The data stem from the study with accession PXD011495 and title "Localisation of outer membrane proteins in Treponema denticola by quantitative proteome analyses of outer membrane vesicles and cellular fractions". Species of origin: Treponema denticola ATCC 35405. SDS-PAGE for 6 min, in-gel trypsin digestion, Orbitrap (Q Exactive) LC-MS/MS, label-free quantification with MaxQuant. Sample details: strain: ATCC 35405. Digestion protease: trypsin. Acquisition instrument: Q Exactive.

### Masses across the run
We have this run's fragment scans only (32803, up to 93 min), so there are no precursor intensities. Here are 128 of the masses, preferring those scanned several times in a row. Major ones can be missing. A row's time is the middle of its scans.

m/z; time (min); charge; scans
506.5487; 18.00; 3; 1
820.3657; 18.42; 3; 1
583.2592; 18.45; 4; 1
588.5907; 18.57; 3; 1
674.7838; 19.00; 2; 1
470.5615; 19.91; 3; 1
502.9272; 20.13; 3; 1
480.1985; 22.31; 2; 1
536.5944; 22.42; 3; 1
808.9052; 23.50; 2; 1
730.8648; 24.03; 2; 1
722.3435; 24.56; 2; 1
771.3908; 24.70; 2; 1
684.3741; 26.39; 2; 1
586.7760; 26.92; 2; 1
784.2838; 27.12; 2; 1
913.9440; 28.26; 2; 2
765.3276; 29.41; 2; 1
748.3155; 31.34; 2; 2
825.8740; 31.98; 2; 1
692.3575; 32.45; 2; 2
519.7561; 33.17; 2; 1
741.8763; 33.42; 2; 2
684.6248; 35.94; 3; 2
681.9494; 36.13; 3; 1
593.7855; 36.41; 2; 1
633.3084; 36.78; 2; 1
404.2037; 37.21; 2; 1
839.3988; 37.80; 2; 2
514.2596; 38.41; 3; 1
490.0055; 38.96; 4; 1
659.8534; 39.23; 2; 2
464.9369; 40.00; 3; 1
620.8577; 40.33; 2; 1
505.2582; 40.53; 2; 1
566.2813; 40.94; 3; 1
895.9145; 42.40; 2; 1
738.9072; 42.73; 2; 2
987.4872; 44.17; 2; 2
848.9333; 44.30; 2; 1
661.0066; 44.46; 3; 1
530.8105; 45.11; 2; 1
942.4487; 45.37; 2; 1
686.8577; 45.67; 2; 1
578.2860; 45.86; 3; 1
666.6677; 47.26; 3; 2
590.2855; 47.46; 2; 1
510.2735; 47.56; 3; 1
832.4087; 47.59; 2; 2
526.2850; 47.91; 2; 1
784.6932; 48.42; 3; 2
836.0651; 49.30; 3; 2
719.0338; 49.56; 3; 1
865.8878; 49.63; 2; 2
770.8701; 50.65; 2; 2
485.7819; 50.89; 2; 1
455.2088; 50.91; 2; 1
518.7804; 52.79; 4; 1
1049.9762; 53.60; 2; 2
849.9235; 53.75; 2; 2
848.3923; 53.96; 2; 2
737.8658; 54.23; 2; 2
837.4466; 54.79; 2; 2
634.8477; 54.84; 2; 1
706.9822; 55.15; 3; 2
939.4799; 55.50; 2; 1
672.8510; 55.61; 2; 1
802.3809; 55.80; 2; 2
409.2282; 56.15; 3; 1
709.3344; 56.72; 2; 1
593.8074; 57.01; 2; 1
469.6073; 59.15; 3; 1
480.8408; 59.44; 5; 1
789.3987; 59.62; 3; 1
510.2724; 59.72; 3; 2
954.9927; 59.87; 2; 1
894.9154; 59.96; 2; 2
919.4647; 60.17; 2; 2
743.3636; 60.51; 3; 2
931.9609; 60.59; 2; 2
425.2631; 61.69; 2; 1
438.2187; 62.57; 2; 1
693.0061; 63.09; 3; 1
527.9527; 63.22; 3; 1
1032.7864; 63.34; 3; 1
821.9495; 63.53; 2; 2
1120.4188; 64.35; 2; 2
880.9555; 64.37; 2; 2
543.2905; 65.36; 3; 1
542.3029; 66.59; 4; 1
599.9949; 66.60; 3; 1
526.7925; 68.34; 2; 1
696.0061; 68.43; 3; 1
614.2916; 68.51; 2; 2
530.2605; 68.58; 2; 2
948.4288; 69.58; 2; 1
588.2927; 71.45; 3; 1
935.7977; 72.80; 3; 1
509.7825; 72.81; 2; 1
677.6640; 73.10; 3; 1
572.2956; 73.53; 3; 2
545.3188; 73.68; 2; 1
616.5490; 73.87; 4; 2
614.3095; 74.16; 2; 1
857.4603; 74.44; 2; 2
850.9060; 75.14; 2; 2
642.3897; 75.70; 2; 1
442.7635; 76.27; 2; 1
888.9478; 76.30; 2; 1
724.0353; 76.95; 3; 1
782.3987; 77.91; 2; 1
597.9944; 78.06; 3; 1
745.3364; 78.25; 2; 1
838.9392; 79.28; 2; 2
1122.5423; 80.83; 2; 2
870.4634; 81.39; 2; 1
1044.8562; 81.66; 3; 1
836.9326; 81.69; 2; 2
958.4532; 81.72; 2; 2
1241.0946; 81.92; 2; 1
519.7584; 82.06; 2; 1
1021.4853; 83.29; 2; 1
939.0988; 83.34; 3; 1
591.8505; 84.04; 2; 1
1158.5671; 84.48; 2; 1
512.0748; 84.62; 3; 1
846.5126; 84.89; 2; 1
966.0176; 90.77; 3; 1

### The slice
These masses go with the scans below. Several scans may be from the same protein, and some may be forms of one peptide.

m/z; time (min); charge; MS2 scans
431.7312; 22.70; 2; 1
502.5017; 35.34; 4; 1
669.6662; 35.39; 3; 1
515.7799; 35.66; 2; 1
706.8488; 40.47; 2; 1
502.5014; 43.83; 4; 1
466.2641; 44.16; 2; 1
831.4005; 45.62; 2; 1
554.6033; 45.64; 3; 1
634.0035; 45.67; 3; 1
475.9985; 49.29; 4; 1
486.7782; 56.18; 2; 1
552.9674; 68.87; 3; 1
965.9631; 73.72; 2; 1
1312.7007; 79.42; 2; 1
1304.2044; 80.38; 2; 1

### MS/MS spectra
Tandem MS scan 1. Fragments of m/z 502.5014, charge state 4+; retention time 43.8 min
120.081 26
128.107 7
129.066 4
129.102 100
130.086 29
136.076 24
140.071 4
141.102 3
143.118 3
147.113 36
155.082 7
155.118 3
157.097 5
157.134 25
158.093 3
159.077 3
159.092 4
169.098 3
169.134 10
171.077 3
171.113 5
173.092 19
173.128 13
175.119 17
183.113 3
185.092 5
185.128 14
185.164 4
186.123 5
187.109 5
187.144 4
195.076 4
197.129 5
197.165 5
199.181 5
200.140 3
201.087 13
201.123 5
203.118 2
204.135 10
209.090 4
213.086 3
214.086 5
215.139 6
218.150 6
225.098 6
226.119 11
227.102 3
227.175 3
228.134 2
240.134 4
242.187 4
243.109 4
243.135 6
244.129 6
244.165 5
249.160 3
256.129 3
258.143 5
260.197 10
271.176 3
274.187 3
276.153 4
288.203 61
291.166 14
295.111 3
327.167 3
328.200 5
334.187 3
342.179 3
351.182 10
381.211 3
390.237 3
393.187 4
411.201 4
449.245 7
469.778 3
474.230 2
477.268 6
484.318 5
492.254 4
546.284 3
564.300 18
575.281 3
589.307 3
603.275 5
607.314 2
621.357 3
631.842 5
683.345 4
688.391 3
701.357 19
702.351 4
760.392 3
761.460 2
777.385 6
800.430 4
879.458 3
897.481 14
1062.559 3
Assigned peaks: y1 +K = 147.113 | y2 +G = 204.135 | y3 +S = 291.166 | y4 +V = 390.237 | y5 +S = 477.268 | y6 +S = 564.300 | y7 +H = 701.357 | y7 2+ = 351.182 | y8 +V = 800.430 | y9 +P = 897.481 | y9 2+ = 449.245 | y18 4+ = 474.230 | b2 +IA = 185.128 | y1-H2O = 129.102 | y1-NH3 = 130.086 | y2-H2O = 186.123 | y2-NH3 = 187.109 | y6-H2O = 546.284 | y7-H2O = 683.345 | y7-H2O 2+ = 342.179 | a2 = 157.134 | internal VSG-H2O = 226.119 | internal VSG = 244.129 | internal SAP = 256.129 | internal PVH = 334.187 | internal VHSS = 411.201 | Imm-F = 120.081
Sequences that fit:
* IAETDKFM(+15.99)SAPVHSSVSGK 99%

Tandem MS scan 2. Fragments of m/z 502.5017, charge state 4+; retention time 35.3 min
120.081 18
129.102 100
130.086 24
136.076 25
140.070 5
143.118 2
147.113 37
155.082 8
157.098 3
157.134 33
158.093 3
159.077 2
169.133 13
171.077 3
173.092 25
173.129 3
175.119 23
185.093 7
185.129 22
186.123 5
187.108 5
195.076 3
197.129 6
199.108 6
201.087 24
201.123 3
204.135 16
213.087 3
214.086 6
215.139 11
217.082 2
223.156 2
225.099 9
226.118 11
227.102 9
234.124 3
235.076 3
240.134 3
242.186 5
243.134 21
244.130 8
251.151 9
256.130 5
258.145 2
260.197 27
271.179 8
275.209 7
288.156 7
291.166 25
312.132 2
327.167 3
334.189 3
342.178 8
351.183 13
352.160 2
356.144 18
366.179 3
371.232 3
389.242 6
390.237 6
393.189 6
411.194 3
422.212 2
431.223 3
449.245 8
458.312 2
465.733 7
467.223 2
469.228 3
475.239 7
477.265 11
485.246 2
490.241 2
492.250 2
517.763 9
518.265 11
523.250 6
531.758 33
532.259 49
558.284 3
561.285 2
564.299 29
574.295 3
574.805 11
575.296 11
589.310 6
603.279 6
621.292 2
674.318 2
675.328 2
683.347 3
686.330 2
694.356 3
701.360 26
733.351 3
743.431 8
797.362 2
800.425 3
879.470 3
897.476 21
The same precursor as scan 1, but 8 min earlier. Shared peaks include that scan's y4, y5, y6, y7, y7 2+, y8, y9 and y9 2+.
Assigned peaks: y1 +K = 147.113 | y2 +G = 204.135 | y3 +S = 291.166 | y4 +V = 390.237 | y5 +S = 477.265 | y6 +S = 564.299 | y7 +H = 701.360 | y7 2+ = 351.183 | y8 +V = 800.425 | y9 +P = 897.476 | y9 2+ = 449.245 | y13 2+ = 675.328 | b2 +IA = 185.129 | y1-H2O = 129.102 | y1-NH3 = 130.086 | y2-H2O = 186.123 | y2-NH3 = 187.108 | y7-H2O = 683.347 | y7-H2O 2+ = 342.178 | y9-H2O = 879.470 | a2 = 157.134 | internal VSG-H2O = 226.118 | internal VSG = 244.130 | internal SAP = 256.130 | internal HSS = 312.132 | internal PVH = 334.189 | Imm-F = 120.081
Sequences that fit:
* IAETDKFM(+15.99)SAPVHSSVSGK 99%

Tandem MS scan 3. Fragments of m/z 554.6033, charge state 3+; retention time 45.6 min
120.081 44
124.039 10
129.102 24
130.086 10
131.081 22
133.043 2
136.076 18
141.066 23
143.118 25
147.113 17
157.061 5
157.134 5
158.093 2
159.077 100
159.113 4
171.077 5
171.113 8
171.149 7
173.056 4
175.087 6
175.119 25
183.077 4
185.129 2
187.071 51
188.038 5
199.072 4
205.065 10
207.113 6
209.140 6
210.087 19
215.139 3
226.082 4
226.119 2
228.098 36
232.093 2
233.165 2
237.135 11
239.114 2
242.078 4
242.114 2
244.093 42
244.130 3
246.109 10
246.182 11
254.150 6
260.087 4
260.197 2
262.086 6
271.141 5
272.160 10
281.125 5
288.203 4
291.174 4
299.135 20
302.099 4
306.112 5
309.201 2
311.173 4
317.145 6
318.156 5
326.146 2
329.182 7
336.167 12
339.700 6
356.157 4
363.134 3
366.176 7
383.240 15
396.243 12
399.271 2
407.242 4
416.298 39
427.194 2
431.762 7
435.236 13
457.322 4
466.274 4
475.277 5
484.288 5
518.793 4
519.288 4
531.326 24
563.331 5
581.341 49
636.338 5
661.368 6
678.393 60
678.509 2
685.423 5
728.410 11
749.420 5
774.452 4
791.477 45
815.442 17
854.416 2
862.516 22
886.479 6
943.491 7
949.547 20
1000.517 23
Assigned peaks: y1 +K = 147.113 | y2 +V = 246.182 | y3 +H = 383.240 | y4 +T = 484.288 | y5 +P = 581.341 | y5 2+ = 291.174 | y6 +F = 728.410 | y7 +S = 815.442 | y8 +A = 886.479 | y10 +GG = 1000.517 | b2 +DA = 187.071 | b3 +G = 244.093 | y1-H2O = 129.102 | y1-NH3 = 130.086 | y4-H2O = 466.274 | y5-H2O = 563.331 | b3-H2O = 226.082 | a2 = 159.077 | internal GIT-H2O = 254.150 | internal GM(+15.99)G = 262.086 | internal GIT = 272.160 | internal TGM(+15.99) = 306.112 | internal PTH-H2O = 318.156 | internal GITG = 329.182 | internal PTH = 336.167 | internal TGM(+15.99)G = 363.134 | internal PTHV = 435.236 | Imm-F = 120.081
Sequences that fit:
* DAGITGM(+15.99)GGASFPTHVK 99%

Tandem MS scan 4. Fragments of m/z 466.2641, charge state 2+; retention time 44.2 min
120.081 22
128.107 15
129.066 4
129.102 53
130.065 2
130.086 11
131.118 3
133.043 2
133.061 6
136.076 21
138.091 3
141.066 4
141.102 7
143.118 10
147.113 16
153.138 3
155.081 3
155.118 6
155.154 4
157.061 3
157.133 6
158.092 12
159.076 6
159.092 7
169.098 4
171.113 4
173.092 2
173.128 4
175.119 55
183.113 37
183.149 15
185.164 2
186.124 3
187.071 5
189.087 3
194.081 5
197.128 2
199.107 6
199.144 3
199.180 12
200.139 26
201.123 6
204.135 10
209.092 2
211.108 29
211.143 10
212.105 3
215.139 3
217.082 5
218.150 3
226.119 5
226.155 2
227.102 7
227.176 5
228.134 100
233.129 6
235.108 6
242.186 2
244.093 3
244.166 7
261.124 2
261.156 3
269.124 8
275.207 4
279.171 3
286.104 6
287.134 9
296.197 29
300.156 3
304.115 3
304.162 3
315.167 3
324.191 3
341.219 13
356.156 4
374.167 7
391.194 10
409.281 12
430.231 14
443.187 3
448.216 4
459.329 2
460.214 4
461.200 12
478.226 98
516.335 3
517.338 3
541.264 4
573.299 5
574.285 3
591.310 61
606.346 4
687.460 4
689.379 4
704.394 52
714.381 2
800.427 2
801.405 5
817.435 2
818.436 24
Assigned peaks: y1 +R = 175.119 | y2 +E = 304.162 | y3 +S = 391.194 | y4 +S = 478.226 | y5 +I = 591.310 | y6 +L = 704.394 | y7 +N = 818.436 | b2 +LN = 228.134 | b3 +L = 341.219 | y1-NH3 = 158.092 | y2-NH3 = 287.134 | y3-NH3 = 374.167 | y4-H2O = 460.214 | y4-NH3 = 461.200 | y5-H2O = 573.299 | y5-NH3 = 574.285 | y7-H2O = 800.427 | y7-NH3 = 801.405 | b2-NH3 = 211.108 | b3-NH3 = 324.191 | a2 = 200.139 | internal IS-CO = 173.128 | internal IS-H2O = 183.113 | internal SE-CO = 189.087 | internal LI-CO = 199.180 | internal IS = 201.123 | internal SE = 217.082 | internal LI = 227.176 | internal SSE-H2O = 286.104 | internal SSE = 304.115
Sequences that fit:
* LNLISSER 99%

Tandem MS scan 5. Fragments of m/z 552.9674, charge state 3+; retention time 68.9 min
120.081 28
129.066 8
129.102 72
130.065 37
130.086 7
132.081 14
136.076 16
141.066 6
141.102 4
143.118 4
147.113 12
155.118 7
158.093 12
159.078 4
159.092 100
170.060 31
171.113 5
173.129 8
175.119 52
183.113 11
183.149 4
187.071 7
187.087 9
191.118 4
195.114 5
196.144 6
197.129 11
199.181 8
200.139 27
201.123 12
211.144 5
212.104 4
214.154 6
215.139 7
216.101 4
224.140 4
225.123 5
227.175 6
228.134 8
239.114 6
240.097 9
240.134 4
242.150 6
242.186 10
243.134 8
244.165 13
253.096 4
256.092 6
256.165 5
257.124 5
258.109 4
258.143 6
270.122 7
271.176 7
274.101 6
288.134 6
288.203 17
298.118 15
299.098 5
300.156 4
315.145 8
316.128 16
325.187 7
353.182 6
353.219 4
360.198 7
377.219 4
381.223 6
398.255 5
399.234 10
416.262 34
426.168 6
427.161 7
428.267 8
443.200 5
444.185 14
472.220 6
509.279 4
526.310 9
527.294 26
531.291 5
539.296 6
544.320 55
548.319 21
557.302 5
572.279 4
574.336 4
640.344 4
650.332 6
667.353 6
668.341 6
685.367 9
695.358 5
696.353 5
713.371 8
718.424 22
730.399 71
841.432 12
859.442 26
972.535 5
Assigned peaks: y1 +R = 175.119 | y2 +I = 288.203 | y3 +Q = 416.262 | y4 +Q = 544.320 | y5 +W = 730.399 | y6 +E = 859.442 | b2 +LK = 242.186 | b3 +W = 428.267 | b5 +EQ = 685.367 | y1-NH3 = 158.093 | y2-NH3 = 271.176 | y3-NH3 = 399.234 | y4-H2O = 526.310 | y4-NH3 = 527.294 | y5-NH3 = 713.371 | y6-H2O = 841.432 | b4-H2O = 539.296 | b5-H2O = 667.353 | b5-NH3 = 668.341 | internal QL-CO = 214.154 | internal LE-CO = 215.139 | internal LE-H2O = 225.123 | internal EQ-H2O = 240.097 | internal QL = 242.150 | internal LE = 243.134 | internal QQ = 257.124 | internal EQ = 258.109 | internal WE-CO = 288.134 | internal WE-H2O = 298.118 | internal WQ = 315.145 | internal WE = 316.128 | internal WQQ = 443.200 | internal WEQ = 444.185 | internal KWEQ = 572.279 | Imm-W = 159.092
Sequences that fit:
* LKWEQLEWQQIR 99%

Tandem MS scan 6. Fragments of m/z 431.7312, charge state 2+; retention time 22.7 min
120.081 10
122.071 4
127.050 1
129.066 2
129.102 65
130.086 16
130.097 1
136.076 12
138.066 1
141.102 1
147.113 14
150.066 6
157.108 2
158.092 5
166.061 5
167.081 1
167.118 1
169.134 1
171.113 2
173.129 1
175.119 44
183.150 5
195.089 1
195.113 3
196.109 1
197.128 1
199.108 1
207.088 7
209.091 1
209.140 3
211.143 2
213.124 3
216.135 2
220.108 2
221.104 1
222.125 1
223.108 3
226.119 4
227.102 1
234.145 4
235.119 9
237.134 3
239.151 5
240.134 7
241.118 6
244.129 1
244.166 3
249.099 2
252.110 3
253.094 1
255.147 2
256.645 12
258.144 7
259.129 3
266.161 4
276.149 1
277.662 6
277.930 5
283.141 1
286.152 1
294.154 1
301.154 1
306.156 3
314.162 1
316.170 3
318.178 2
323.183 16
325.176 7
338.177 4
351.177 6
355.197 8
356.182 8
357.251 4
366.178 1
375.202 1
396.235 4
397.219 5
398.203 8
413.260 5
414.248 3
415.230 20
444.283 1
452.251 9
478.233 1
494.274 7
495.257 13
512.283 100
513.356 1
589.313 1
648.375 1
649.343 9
Assigned peaks: y1 +R = 175.119 | y2 +E(+14.02) = 318.178 | y3 +P = 415.230 | y4 +P = 512.283 | y4 2+ = 256.645 | y5 +H = 649.343 | y5 2+ = 325.176 | b4 = 351.177 | y1-H2O = 157.108 | y1-NH3 = 158.092 | y2-NH3 = 301.154 | y3-H2O = 397.219 | y3-NH3 = 398.203 | y4-H2O = 494.274 | y4-NH3 = 495.257 | y5-H2O 2+ = 316.170 | b3-H2O = 196.109 | a4 = 323.183 | internal PP-CO = 167.118 | internal PP = 195.113 | internal VH-CO = 209.140 | internal PE(+14.02)-CO = 213.124 | internal PE(+14.02)-H2O = 223.108 | internal HP = 235.119 | internal VH = 237.134 | internal PE(+14.02) = 241.118 | internal GVH = 294.154
Sequences that fit:
* GGVHPPE(+14.02)R 90%

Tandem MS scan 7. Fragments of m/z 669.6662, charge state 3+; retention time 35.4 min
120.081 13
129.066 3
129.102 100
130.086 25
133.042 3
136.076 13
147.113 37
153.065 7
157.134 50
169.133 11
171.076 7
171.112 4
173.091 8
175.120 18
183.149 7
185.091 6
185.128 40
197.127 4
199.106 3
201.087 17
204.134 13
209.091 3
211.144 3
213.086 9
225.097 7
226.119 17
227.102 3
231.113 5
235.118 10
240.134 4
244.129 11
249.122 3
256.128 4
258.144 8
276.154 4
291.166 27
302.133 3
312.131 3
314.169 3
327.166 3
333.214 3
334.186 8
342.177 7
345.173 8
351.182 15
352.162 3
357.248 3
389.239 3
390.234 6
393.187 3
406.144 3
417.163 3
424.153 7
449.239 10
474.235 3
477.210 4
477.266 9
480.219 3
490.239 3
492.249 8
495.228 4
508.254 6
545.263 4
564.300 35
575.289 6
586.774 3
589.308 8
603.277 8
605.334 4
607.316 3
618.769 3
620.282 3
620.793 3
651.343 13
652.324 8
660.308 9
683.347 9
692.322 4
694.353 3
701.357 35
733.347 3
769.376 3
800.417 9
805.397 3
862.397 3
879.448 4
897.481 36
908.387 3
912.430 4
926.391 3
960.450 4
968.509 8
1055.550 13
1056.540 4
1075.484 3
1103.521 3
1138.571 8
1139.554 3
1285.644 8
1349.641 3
The same neutral mass as scan 1, at another charge, but 8 min earlier. Recurring here: scan 1's y4, y5, y6, y7, y7 2+, y8, y9 and y9 2+.
Assigned peaks: y1 +K = 147.113 | y2 +G = 204.134 | y3 +S = 291.166 | y4 +V = 390.234 | y5 +S = 477.266 | y6 +S = 564.300 | y7 +H = 701.357 | y7 2+ = 351.182 | y8 +V = 800.417 | y9 +P = 897.481 | y9 2+ = 449.239 | y10 +A = 968.509 | y11 +S = 1055.550 | y13 +FM(+15.99) = 1349.641 | b2 +IA = 185.128 | b3 +E = 314.169 | b7 = 805.397 | y1-H2O = 129.102 | y1-NH3 = 130.086 | y7-H2O = 683.347 | y7-H2O 2+ = 342.177 | y13-CH4SO = 1285.644 | a2 = 157.134 | internal PV-CO = 169.133 | internal AE-CO = 173.091 | internal PV = 197.127 | internal AE = 201.087 | internal HS = 225.097 | internal DK = 244.129 | internal SAP = 256.128 | internal AET = 302.133 | internal HSS = 312.131 | internal PVH = 334.186 | internal AETD = 417.163 | internal PVHSS = 508.254 | internal PVHSSV = 607.316 | Imm-F = 120.081
Sequences that fit:
* IAETDKFM(+15.99)SAPVHSSVSGK 99%

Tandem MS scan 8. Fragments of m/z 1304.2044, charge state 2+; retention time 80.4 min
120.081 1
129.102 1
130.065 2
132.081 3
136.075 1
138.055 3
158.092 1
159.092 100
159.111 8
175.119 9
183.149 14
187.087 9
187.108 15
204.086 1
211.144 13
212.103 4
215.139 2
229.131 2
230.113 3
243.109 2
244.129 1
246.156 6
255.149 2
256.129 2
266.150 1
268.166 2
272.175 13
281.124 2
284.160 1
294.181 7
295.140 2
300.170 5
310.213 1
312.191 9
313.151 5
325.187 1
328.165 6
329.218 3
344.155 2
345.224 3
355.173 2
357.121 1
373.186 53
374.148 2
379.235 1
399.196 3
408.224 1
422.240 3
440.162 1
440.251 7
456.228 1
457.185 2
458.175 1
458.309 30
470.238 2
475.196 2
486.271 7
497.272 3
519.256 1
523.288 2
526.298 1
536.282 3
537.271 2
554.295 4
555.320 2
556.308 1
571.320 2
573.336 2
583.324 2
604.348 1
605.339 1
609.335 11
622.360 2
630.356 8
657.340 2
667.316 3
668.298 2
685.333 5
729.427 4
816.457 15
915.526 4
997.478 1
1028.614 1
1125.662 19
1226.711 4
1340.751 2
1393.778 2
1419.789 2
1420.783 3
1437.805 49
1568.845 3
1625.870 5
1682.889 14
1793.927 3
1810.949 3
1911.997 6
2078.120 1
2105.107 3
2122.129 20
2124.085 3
Assigned peaks: y1 +R = 175.119 | y2 +A = 246.156 | y3 +V = 345.224 | y4 +L = 458.309 | y5 +D = 573.336 | y6 +G = 630.356 | y7 +V = 729.427 | y8 +S = 816.457 | y9 +V = 915.526 | y10 +L = 1028.614 | y11 +P = 1125.662 | y12 +T = 1226.711 | y13 +N = 1340.751 | y14 +P = 1437.805 | y15 +M = 1568.845 | y16 +G = 1625.870 | y17 +G = 1682.889 | y18 +Q = 1810.949 | y19 +T = 1911.997 | y21 +PI = 2122.129 | b2 +SV = 187.108 | b3 +W = 373.186 | b4 +I = 486.271 | b5 +P = 583.324 | y1-NH3 = 158.092 | y2-NH3 = 229.131 | y5-H2O = 555.320 | y5-NH3 = 556.308 | y12-NH3 2+ = 605.339 | y14-H2O = 1419.789 | y14-NH3 = 1420.783 | y18-NH3 = 1793.927 | y21-NH3 = 2105.107 | b3-H2O = 355.173 | a2 = 159.111 | internal IP-CO = 183.149 | internal IP = 211.144 | internal PN = 212.103 | internal IT = 215.139 | internal TQ = 230.113 | internal QGG = 243.109 | internal SVG = 244.129 | internal WI-CO = 272.175 | internal PIT-H2O = 294.181 | internal PNT-H2O = 295.140 | internal WI = 300.170 | internal PLV = 310.213 | internal PIT = 312.191 | internal PNT = 313.151 | internal TQGG = 344.155 | internal QGGM = 374.148 | internal PITQ = 440.251 | internal PITQG = 497.272 | internal PNTPL = 523.288 | internal PITQGG = 554.295 | Imm-W = 159.092
Sequences that fit:
* SVWIPITQGGMPNTPLVSVGDLVAR 99%

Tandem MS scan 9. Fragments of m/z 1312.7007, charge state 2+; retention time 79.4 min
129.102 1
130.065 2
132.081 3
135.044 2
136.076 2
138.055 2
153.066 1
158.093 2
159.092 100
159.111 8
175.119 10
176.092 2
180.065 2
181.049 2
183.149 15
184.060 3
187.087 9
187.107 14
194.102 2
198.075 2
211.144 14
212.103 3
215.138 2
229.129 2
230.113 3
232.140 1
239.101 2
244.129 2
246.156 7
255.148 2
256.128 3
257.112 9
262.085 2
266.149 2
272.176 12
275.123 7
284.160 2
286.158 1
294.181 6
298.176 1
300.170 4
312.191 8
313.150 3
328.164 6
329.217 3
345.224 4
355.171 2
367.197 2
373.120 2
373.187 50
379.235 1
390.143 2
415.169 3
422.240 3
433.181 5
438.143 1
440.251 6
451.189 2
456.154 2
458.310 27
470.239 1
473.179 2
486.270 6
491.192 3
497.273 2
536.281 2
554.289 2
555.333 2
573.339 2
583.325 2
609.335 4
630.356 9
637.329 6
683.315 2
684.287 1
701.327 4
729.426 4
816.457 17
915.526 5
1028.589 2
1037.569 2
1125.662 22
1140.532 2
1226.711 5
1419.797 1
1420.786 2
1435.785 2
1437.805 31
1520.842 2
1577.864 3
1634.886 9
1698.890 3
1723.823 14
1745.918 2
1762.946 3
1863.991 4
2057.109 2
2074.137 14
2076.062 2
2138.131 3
Assigned peaks: y1 +R = 175.119 | y2 +A = 246.156 | y3 +V = 345.224 | y4 +L = 458.310 | y5 +D = 573.339 | y6 +G = 630.356 | y7 +V = 729.426 | y8 +S = 816.457 | y9 +V = 915.526 | y11 +PL = 1125.662 | y12 +T = 1226.711 | y14 +PN = 1437.805 | y17 +GGM(+15.99) = 1698.890 | y21 = 2138.131 | b2 +SV = 187.107 | b3 +W = 373.187 | b4 +I = 486.270 | b5 +P = 583.325 | y1-NH3 = 158.093 | y2-NH3 = 229.129 | y14-H2O = 1419.797 | y14-NH3 = 1420.786 | y15-CH4SO = 1520.842 | y16-CH4SO = 1577.864 | y17-CH4SO = 1634.886 | y18-CH4SO = 1762.946 | y19-CH4SO = 1863.991 | y21-CH4SO = 2074.137 | a2 = 159.111 | internal IP-CO = 183.149 | internal IP = 211.144 | internal PN = 212.103 | internal IT = 215.138 | internal TQ = 230.113 | internal SVG = 244.129 | internal GGM(+15.99) = 262.085 | internal WI-CO = 272.176 | internal PIT-H2O = 294.181 | internal WI = 300.170 | internal PIT = 312.191 | internal PNT = 313.150 | internal QGGM(+15.99) = 390.143 | internal PITQ = 440.251 | internal PITQG = 497.273 | internal PITQGG = 554.289 | Imm-W = 159.092
Sequences that fit:
* SVWIPITQGGM(+15.99)PNTPLVSVGDLVAR picked at isotope +1 99%

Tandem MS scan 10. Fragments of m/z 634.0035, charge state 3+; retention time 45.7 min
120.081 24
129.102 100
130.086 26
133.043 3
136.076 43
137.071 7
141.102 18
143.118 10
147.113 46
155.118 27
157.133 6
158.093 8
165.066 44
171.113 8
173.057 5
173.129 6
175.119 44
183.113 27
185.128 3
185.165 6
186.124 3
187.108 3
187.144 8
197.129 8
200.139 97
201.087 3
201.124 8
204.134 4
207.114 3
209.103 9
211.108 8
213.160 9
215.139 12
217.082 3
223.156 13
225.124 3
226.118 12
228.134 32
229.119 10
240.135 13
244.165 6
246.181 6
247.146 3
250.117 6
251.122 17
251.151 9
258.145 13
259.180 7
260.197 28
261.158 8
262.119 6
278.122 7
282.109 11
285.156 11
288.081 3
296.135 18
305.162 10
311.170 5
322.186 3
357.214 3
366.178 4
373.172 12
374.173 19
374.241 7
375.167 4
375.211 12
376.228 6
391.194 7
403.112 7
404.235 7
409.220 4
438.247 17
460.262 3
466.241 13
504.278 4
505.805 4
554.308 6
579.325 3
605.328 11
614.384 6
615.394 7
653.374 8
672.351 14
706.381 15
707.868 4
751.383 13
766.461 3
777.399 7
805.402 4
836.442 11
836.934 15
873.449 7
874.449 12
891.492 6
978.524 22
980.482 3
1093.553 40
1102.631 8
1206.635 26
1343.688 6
Assigned peaks: nothing assigned
Sequences that fit: unidentified

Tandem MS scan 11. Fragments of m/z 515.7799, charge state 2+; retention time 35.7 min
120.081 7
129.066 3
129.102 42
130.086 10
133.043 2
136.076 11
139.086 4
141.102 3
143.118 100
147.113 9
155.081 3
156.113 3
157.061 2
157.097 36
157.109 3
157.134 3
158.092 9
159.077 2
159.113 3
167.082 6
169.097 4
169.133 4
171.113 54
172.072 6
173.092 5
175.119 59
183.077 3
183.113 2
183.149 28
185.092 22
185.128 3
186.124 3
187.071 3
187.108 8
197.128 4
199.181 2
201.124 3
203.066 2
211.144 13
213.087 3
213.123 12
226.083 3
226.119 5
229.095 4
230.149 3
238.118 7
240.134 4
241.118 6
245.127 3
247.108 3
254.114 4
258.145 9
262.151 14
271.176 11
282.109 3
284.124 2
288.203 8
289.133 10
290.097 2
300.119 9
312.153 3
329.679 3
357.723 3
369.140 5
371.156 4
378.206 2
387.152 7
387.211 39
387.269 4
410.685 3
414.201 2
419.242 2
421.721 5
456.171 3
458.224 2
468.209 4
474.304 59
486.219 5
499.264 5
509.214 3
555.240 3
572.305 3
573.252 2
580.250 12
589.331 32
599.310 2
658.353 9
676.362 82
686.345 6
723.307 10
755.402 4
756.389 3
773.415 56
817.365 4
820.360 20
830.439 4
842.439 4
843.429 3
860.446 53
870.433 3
Assigned peaks: y1 +R = 175.119 | y2 +I = 288.203 | y3 +V = 387.269 | y4 +S = 474.304 | y5 +D = 589.331 | y6 +S = 676.362 | y7 +P = 773.415 | y7 2+ = 387.211 | y8 +S = 860.446 | b2 +AV = 171.113 | b3 +S = 258.145 | y1-H2O = 157.109 | y1-NH3 = 158.092 | y2-NH3 = 271.176 | y5-NH3 = 572.305 | y6-H2O = 658.353 | y6-H2O 2+ = 329.679 | y7-H2O = 755.402 | y7-NH3 = 756.389 | y7-H2O 2+ = 378.206 | y8-H2O = 842.439 | y8-NH3 = 843.429 | y8-H2O 2+ = 421.721 | b3-H2O = 240.134 | a2 = 143.118 | a3 = 230.149 | internal SP-CO = 157.097 | internal VS-CO = 159.113 | internal SP-H2O = 167.082 | internal VS-H2O = 169.097 | internal SP = 185.092 | internal VS = 187.108 | internal SD = 203.066 | internal PSD-H2O = 282.109 | internal SDS = 290.097 | internal PSD = 300.119 | internal SPSD = 387.152 | internal PSDSV = 486.219
Sequences that fit:
* AVSPSDSVIR 99%

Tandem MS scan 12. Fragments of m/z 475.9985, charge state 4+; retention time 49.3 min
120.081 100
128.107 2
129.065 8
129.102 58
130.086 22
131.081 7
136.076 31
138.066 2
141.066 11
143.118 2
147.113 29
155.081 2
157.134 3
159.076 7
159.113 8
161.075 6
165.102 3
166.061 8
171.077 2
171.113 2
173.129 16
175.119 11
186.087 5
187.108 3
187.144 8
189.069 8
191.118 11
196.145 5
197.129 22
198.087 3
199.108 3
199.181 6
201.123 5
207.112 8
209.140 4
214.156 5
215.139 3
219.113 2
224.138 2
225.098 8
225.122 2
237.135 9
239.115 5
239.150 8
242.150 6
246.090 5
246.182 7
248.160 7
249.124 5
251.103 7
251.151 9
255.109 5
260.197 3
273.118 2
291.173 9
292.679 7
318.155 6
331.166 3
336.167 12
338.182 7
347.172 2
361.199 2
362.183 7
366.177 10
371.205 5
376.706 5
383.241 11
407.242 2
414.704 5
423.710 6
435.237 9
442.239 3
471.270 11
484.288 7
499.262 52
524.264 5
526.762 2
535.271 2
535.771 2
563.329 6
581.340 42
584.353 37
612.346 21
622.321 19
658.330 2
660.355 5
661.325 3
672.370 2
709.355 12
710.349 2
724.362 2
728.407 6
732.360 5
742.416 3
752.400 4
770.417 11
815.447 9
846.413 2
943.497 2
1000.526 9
Relative to scan 3, the neutral mass is about 239.18 Da heavier. Shared peaks include scan 3's y2, y3, y4, y5, y5 2+, y6, y7 and y10.
Assigned peaks: y1 +K = 147.113 | y2 +V = 246.182 | y3 +H = 383.241 | y4 +T = 484.288 | y5 +P = 581.340 | y5 2+ = 291.173 | y6 +F = 728.407 | y7 +S = 815.447 | y9 +GA = 943.497 | y10 +G = 1000.526 | b3 +VRD = 371.205 | b4 +A = 442.239 | b5 +G = 499.262 | b6 +I = 612.346 | b8 +TG = 770.417 | b15 2+ = 709.355 | y1-H2O = 129.102 | y1-NH3 = 130.086 | y5-H2O = 563.329 | y8-NH3 2+ = 435.237 | b2-NH3 = 239.150 | b2-NH3 2+ = 120.081 | b8-H2O = 752.400 | b8-H2O 2+ = 376.706 | a5 = 471.270 | a6 = 584.353 | a8 = 742.416 | internal AG = 129.065 | internal TG-CO = 131.081 | internal TG-H2O = 141.066 | internal GI-CO = 143.118 | internal TG = 159.076 | internal GM-CO = 161.075 | internal GI = 171.113 | internal GGA = 186.087 | internal IT-CO = 187.144 | internal GM = 189.069 | internal IT-H2O = 197.129 | internal PT = 199.108 | internal HV-CO = 209.140 | internal IT = 215.139 | internal HV = 237.135 | internal TH = 239.115 | internal AGI = 242.150 | internal GMG = 246.090 | internal GGAS = 273.118 | internal PTH-H2O = 318.155 | internal PTH = 336.167 | internal THV = 338.182
Sequences that fit:
* VRDAGITGMGGASFPTHVK 99%

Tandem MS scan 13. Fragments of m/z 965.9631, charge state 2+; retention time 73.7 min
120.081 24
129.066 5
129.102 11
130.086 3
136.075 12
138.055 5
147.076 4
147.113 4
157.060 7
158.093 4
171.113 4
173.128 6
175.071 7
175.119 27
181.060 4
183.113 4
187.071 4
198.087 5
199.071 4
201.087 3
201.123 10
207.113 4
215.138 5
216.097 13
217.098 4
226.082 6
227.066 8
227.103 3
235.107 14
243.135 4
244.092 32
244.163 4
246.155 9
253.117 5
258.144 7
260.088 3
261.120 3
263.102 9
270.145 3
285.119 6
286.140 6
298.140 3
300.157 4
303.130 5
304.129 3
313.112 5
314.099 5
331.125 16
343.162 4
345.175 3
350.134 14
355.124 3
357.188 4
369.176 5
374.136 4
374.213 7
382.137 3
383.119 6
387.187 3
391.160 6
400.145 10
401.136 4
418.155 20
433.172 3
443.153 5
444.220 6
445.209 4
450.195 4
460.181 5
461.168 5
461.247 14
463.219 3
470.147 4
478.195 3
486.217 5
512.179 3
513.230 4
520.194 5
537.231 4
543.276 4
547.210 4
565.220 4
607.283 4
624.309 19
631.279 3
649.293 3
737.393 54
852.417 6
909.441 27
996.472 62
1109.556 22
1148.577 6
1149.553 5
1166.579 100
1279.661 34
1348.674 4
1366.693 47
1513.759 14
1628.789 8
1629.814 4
Assigned peaks: y1 +R = 175.119 | y2 +A = 246.155 | y3 +Q = 374.213 | y4 +S = 461.247 | y5 +Y = 624.309 | y6 +I = 737.393 | y7 +D = 852.417 | y8 +G = 909.441 | y9 +S = 996.472 | y10 +L = 1109.556 | y11 +G = 1166.579 | y12 +L = 1279.661 | y13 +S = 1366.693 | y14 +F = 1513.759 | y15 +D = 1628.789 | b2 +SS = 175.071 | b3 +Q = 303.130 | b4 +D = 418.155 | b5 +F = 565.220 | y1-NH3 = 158.093 | y3-NH3 = 357.188 | y4-NH3 = 444.220 | y5-NH3 = 607.283 | y11-H2O = 1148.577 | y11-NH3 = 1149.553 | y13-H2O = 1348.674 | b2-H2O = 157.060 | b3-H2O = 285.119 | b4-H2O = 400.145 | b5-H2O = 547.210 | a2 = 147.076 | a5 = 537.231 | internal LG = 171.113 | internal SL-CO = 173.128 | internal SL-H2O = 183.113 | internal SQ-H2O = 198.087 | internal SL = 201.123 | internal FS-CO = 207.113 | internal SQ = 216.097 | internal FS-H2O = 217.098 | internal FS = 235.107 | internal QD = 244.092 | internal SLG = 258.144 | internal SGD = 260.088 | internal DF = 263.102 | internal GDI = 286.140 | internal SQD-H2O = 313.112 | internal SQD = 331.125 | internal DFS = 350.134 | internal QDF = 391.160 | internal YSQA = 450.195 | internal DFSL = 463.219 | internal SQDF = 478.195 | Imm-F = 120.081 | Imm-Y = 136.075
Sequences that fit:
* SSQDFSLGLSGDIYSQAR 99%

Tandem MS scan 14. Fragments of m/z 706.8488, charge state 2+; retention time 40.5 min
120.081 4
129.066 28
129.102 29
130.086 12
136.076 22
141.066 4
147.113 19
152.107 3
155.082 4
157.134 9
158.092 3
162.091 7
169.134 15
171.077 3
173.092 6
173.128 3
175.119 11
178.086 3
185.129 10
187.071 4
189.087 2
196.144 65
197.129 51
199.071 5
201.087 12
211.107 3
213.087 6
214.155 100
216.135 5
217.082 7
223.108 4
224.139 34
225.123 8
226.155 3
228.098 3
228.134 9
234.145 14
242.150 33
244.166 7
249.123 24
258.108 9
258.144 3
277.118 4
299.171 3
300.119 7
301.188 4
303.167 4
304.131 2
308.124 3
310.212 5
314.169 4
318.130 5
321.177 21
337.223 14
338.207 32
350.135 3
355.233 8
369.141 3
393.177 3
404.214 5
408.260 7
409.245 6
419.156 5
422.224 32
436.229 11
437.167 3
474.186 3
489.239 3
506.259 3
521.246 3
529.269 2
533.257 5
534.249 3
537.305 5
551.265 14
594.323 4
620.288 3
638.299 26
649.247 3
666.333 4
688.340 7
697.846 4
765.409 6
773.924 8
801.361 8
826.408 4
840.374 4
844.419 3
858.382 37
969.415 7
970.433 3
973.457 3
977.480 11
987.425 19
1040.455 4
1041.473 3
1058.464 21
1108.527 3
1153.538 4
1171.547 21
Assigned peaks: y1 +K = 147.113 | y2 +S = 234.145 | y3 +S = 321.177 | y4 +T = 422.224 | y5 +E = 551.265 | y6 +S = 638.299 | y7 +Y = 801.361 | y8 +G = 858.382 | y9 +E = 987.425 | y10 +A = 1058.464 | y11 +L = 1171.547 | b2 +QI = 242.150 | b3 +L = 355.233 | y1-H2O = 129.102 | y1-NH3 = 130.086 | y2-H2O = 216.135 | y3-H2O = 303.167 | y4-H2O = 404.214 | y5-H2O = 533.257 | y6-H2O = 620.288 | y8-H2O = 840.374 | y9-H2O = 969.415 | y10-H2O = 1040.455 | y11-H2O = 1153.538 | b2-H2O = 224.139 | b2-NH3 = 225.123 | b3-H2O = 337.223 | b3-NH3 = 338.207 | b4-H2O = 408.260 | b4-NH3 = 409.245 | b5-H2O = 537.305 | b6-H2O = 594.323 | b8-H2O = 844.419 | b9-H2O = 973.457 | a2 = 214.155 | precursor-H2O 2+ = 697.846 | internal LA-CO = 157.134 | internal TS-H2O = 171.077 | internal AE-CO = 173.092 | internal LA = 185.129 | internal EG = 187.071 | internal TS = 189.087 | internal SE-H2O = 199.071 | internal AE = 201.087 | internal SE = 217.082 | internal AEG = 258.108 | internal SET-H2O = 300.119 | internal GYS = 308.124 | internal LAE = 314.169 | internal SET = 318.130 | internal EGY = 350.135 | internal EGYS = 437.167 | Imm-Y = 136.076
Sequences that fit:
* QILAEGYSETSSK 99%

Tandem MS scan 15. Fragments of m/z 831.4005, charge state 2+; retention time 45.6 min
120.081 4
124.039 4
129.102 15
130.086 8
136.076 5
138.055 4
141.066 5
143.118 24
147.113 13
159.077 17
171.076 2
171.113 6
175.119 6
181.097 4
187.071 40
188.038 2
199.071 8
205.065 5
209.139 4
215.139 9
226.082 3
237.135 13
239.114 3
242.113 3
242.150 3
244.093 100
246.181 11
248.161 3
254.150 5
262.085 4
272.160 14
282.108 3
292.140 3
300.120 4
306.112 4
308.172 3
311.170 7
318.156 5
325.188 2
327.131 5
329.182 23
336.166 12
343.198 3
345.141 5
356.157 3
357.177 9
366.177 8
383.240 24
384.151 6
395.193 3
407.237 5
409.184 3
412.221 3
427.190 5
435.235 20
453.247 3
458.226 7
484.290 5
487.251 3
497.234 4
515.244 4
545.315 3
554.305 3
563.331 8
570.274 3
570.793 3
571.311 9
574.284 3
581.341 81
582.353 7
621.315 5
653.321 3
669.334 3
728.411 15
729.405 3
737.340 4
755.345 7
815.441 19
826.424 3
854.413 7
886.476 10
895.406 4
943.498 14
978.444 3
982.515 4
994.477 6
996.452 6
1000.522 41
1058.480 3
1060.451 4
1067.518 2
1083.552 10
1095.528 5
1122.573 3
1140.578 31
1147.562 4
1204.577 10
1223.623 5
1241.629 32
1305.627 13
The same neutral mass as scan 3, in a different charge state and at about the same time. Recurring here: that scan's y2, y3, y4, y5, y6, y7, y8 and y10.
Assigned peaks: y1 +K = 147.113 | y2 +V = 246.181 | y3 +H = 383.240 | y4 +T = 484.290 | y5 +P = 581.341 | y6 +F = 728.411 | y7 +S = 815.441 | y8 +A = 886.476 | y9 +G = 943.498 | y10 +G = 1000.522 | y11 +M(+15.99) = 1147.562 | y11 2+ = 574.284 | y12 +G = 1204.577 | y13 +T = 1305.627 | y13 2+ = 653.321 | b2 +DA = 187.071 | b3 +G = 244.093 | b4 +I = 357.177 | b5 +T = 458.226 | b6 +G = 515.244 | y1-H2O = 129.102 | y1-NH3 = 130.086 | y5-H2O = 563.331 | y10-H2O = 982.515 | y11-CH4SO = 1083.552 | y12-CH4SO = 1140.578 | y13-CH4SO = 1241.629 | y13-CH4SO 2+ = 621.315 | b3-H2O = 226.082 | b6-H2O = 497.234 | a2 = 159.077 | a4 = 329.182 | a6 = 487.251 | internal GI-CO = 143.118 | internal GI = 171.113 | internal GM(+15.99) = 205.065 | internal HV-CO = 209.139 | internal IT = 215.139 | internal HV = 237.135 | internal TH = 239.114 | internal AGI = 242.150 | internal GIT-H2O = 254.150 | internal GM(+15.99)G = 262.085 | internal GIT = 272.160 | internal TGM(+15.99) = 306.112 | internal PTH-H2O = 318.156 | internal PTH = 336.166 | internal AGIT = 343.198 | internal PTHV = 435.235 | Imm-F = 120.081
Sequences that fit:
* DAGITGM(+15.99)GGASFPTHVK 99%

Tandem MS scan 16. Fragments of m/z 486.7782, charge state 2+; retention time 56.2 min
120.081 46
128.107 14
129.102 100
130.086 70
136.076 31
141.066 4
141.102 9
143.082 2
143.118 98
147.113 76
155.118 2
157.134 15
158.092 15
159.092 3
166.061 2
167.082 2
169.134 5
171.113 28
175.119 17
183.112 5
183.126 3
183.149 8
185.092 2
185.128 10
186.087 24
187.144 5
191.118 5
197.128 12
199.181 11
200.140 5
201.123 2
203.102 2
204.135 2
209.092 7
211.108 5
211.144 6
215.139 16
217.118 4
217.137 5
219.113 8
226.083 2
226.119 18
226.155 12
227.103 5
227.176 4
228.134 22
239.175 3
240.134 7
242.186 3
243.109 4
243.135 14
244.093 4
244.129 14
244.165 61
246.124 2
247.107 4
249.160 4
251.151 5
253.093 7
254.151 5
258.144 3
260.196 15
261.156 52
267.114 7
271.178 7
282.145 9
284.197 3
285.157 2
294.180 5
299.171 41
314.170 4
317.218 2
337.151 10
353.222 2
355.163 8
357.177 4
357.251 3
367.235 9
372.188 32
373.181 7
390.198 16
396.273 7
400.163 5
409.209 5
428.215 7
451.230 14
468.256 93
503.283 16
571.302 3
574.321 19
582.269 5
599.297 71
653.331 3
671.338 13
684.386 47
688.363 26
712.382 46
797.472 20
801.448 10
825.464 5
Assigned peaks: y1 +K = 147.113 | y2 +N = 261.156 | y3 +E = 390.198 | y4 +L = 503.283 | y5 +A = 574.321 | y6 +N = 688.363 | y7 +I = 801.448 | b2 +GL = 171.113 | b3 +I = 284.197 | y1-H2O = 129.102 | y1-NH3 = 130.086 | y2-NH3 = 244.129 | y3-H2O = 372.188 | y6-NH3 = 671.338 | a2 = 143.118 | internal INA = 299.171 | internal ALE = 314.170 | internal LEN = 357.177 | internal NALE = 428.215
Sequences that fit:
* GLINALENK picked at isotope +1 90%

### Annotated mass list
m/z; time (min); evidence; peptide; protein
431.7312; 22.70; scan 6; GGVHPPE(+14.02)R; nqrA
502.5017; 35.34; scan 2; IAETDKFM(+15.99)SAPVHSSVSGK; nqrA
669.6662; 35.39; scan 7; IAETDKFM(+15.99)SAPVHSSVSGK; nqrA
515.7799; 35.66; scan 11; AVSPSDSVIR; nqrA
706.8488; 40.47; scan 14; QILAEGYSETSSK; Outer membrane efflux protein (Q73KD3)
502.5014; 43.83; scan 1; IAETDKFM(+15.99)SAPVHSSVSGK; nqrA
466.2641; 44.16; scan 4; LNLISSER; Outer membrane efflux protein (Q73KD3)
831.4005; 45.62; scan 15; DAGITGM(+15.99)GGASFPTHVK; nqrA
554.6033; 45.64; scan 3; DAGITGM(+15.99)GGASFPTHVK; nqrA
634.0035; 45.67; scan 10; not assigned; -
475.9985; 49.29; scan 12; VRDAGITGMGGASFPTHVK; nqrA
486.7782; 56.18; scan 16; GLINALENK picked at isotope +1; Outer membrane efflux protein (Q73KD3)
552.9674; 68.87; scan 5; LKWEQLEWQQIR; Outer membrane efflux protein (Q73KD3)
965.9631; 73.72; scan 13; SSQDFSLGLSGDIYSQAR; Outer membrane efflux protein (Q73KD3)
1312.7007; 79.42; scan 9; SVWIPITQGGM(+15.99)PNTPLVSVGDLVAR picked at isotope +1; nqrA
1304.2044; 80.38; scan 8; SVWIPITQGGMPNTPLVSVGDLVAR; nqrA

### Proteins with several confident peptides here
- Scans 1, 2, 3, 6, 7, 8, 9, 11, 12 and 15: 6 peptides of Ion-translocating oxidoreductase complex subunit C (nqrA, Q73PG1). These scans cover residues 8-15, 17-26, 33-57, 61-79 and 127-145 of its 480 residues.
- Scans 4, 5, 13, 14 and 16: 5 peptides of Outer membrane efflux protein (TDE_2285, Q73KD3). These scans cover residues 114-131, 193-205, 211-218, 393-404 and 426-434 of its 470 residues.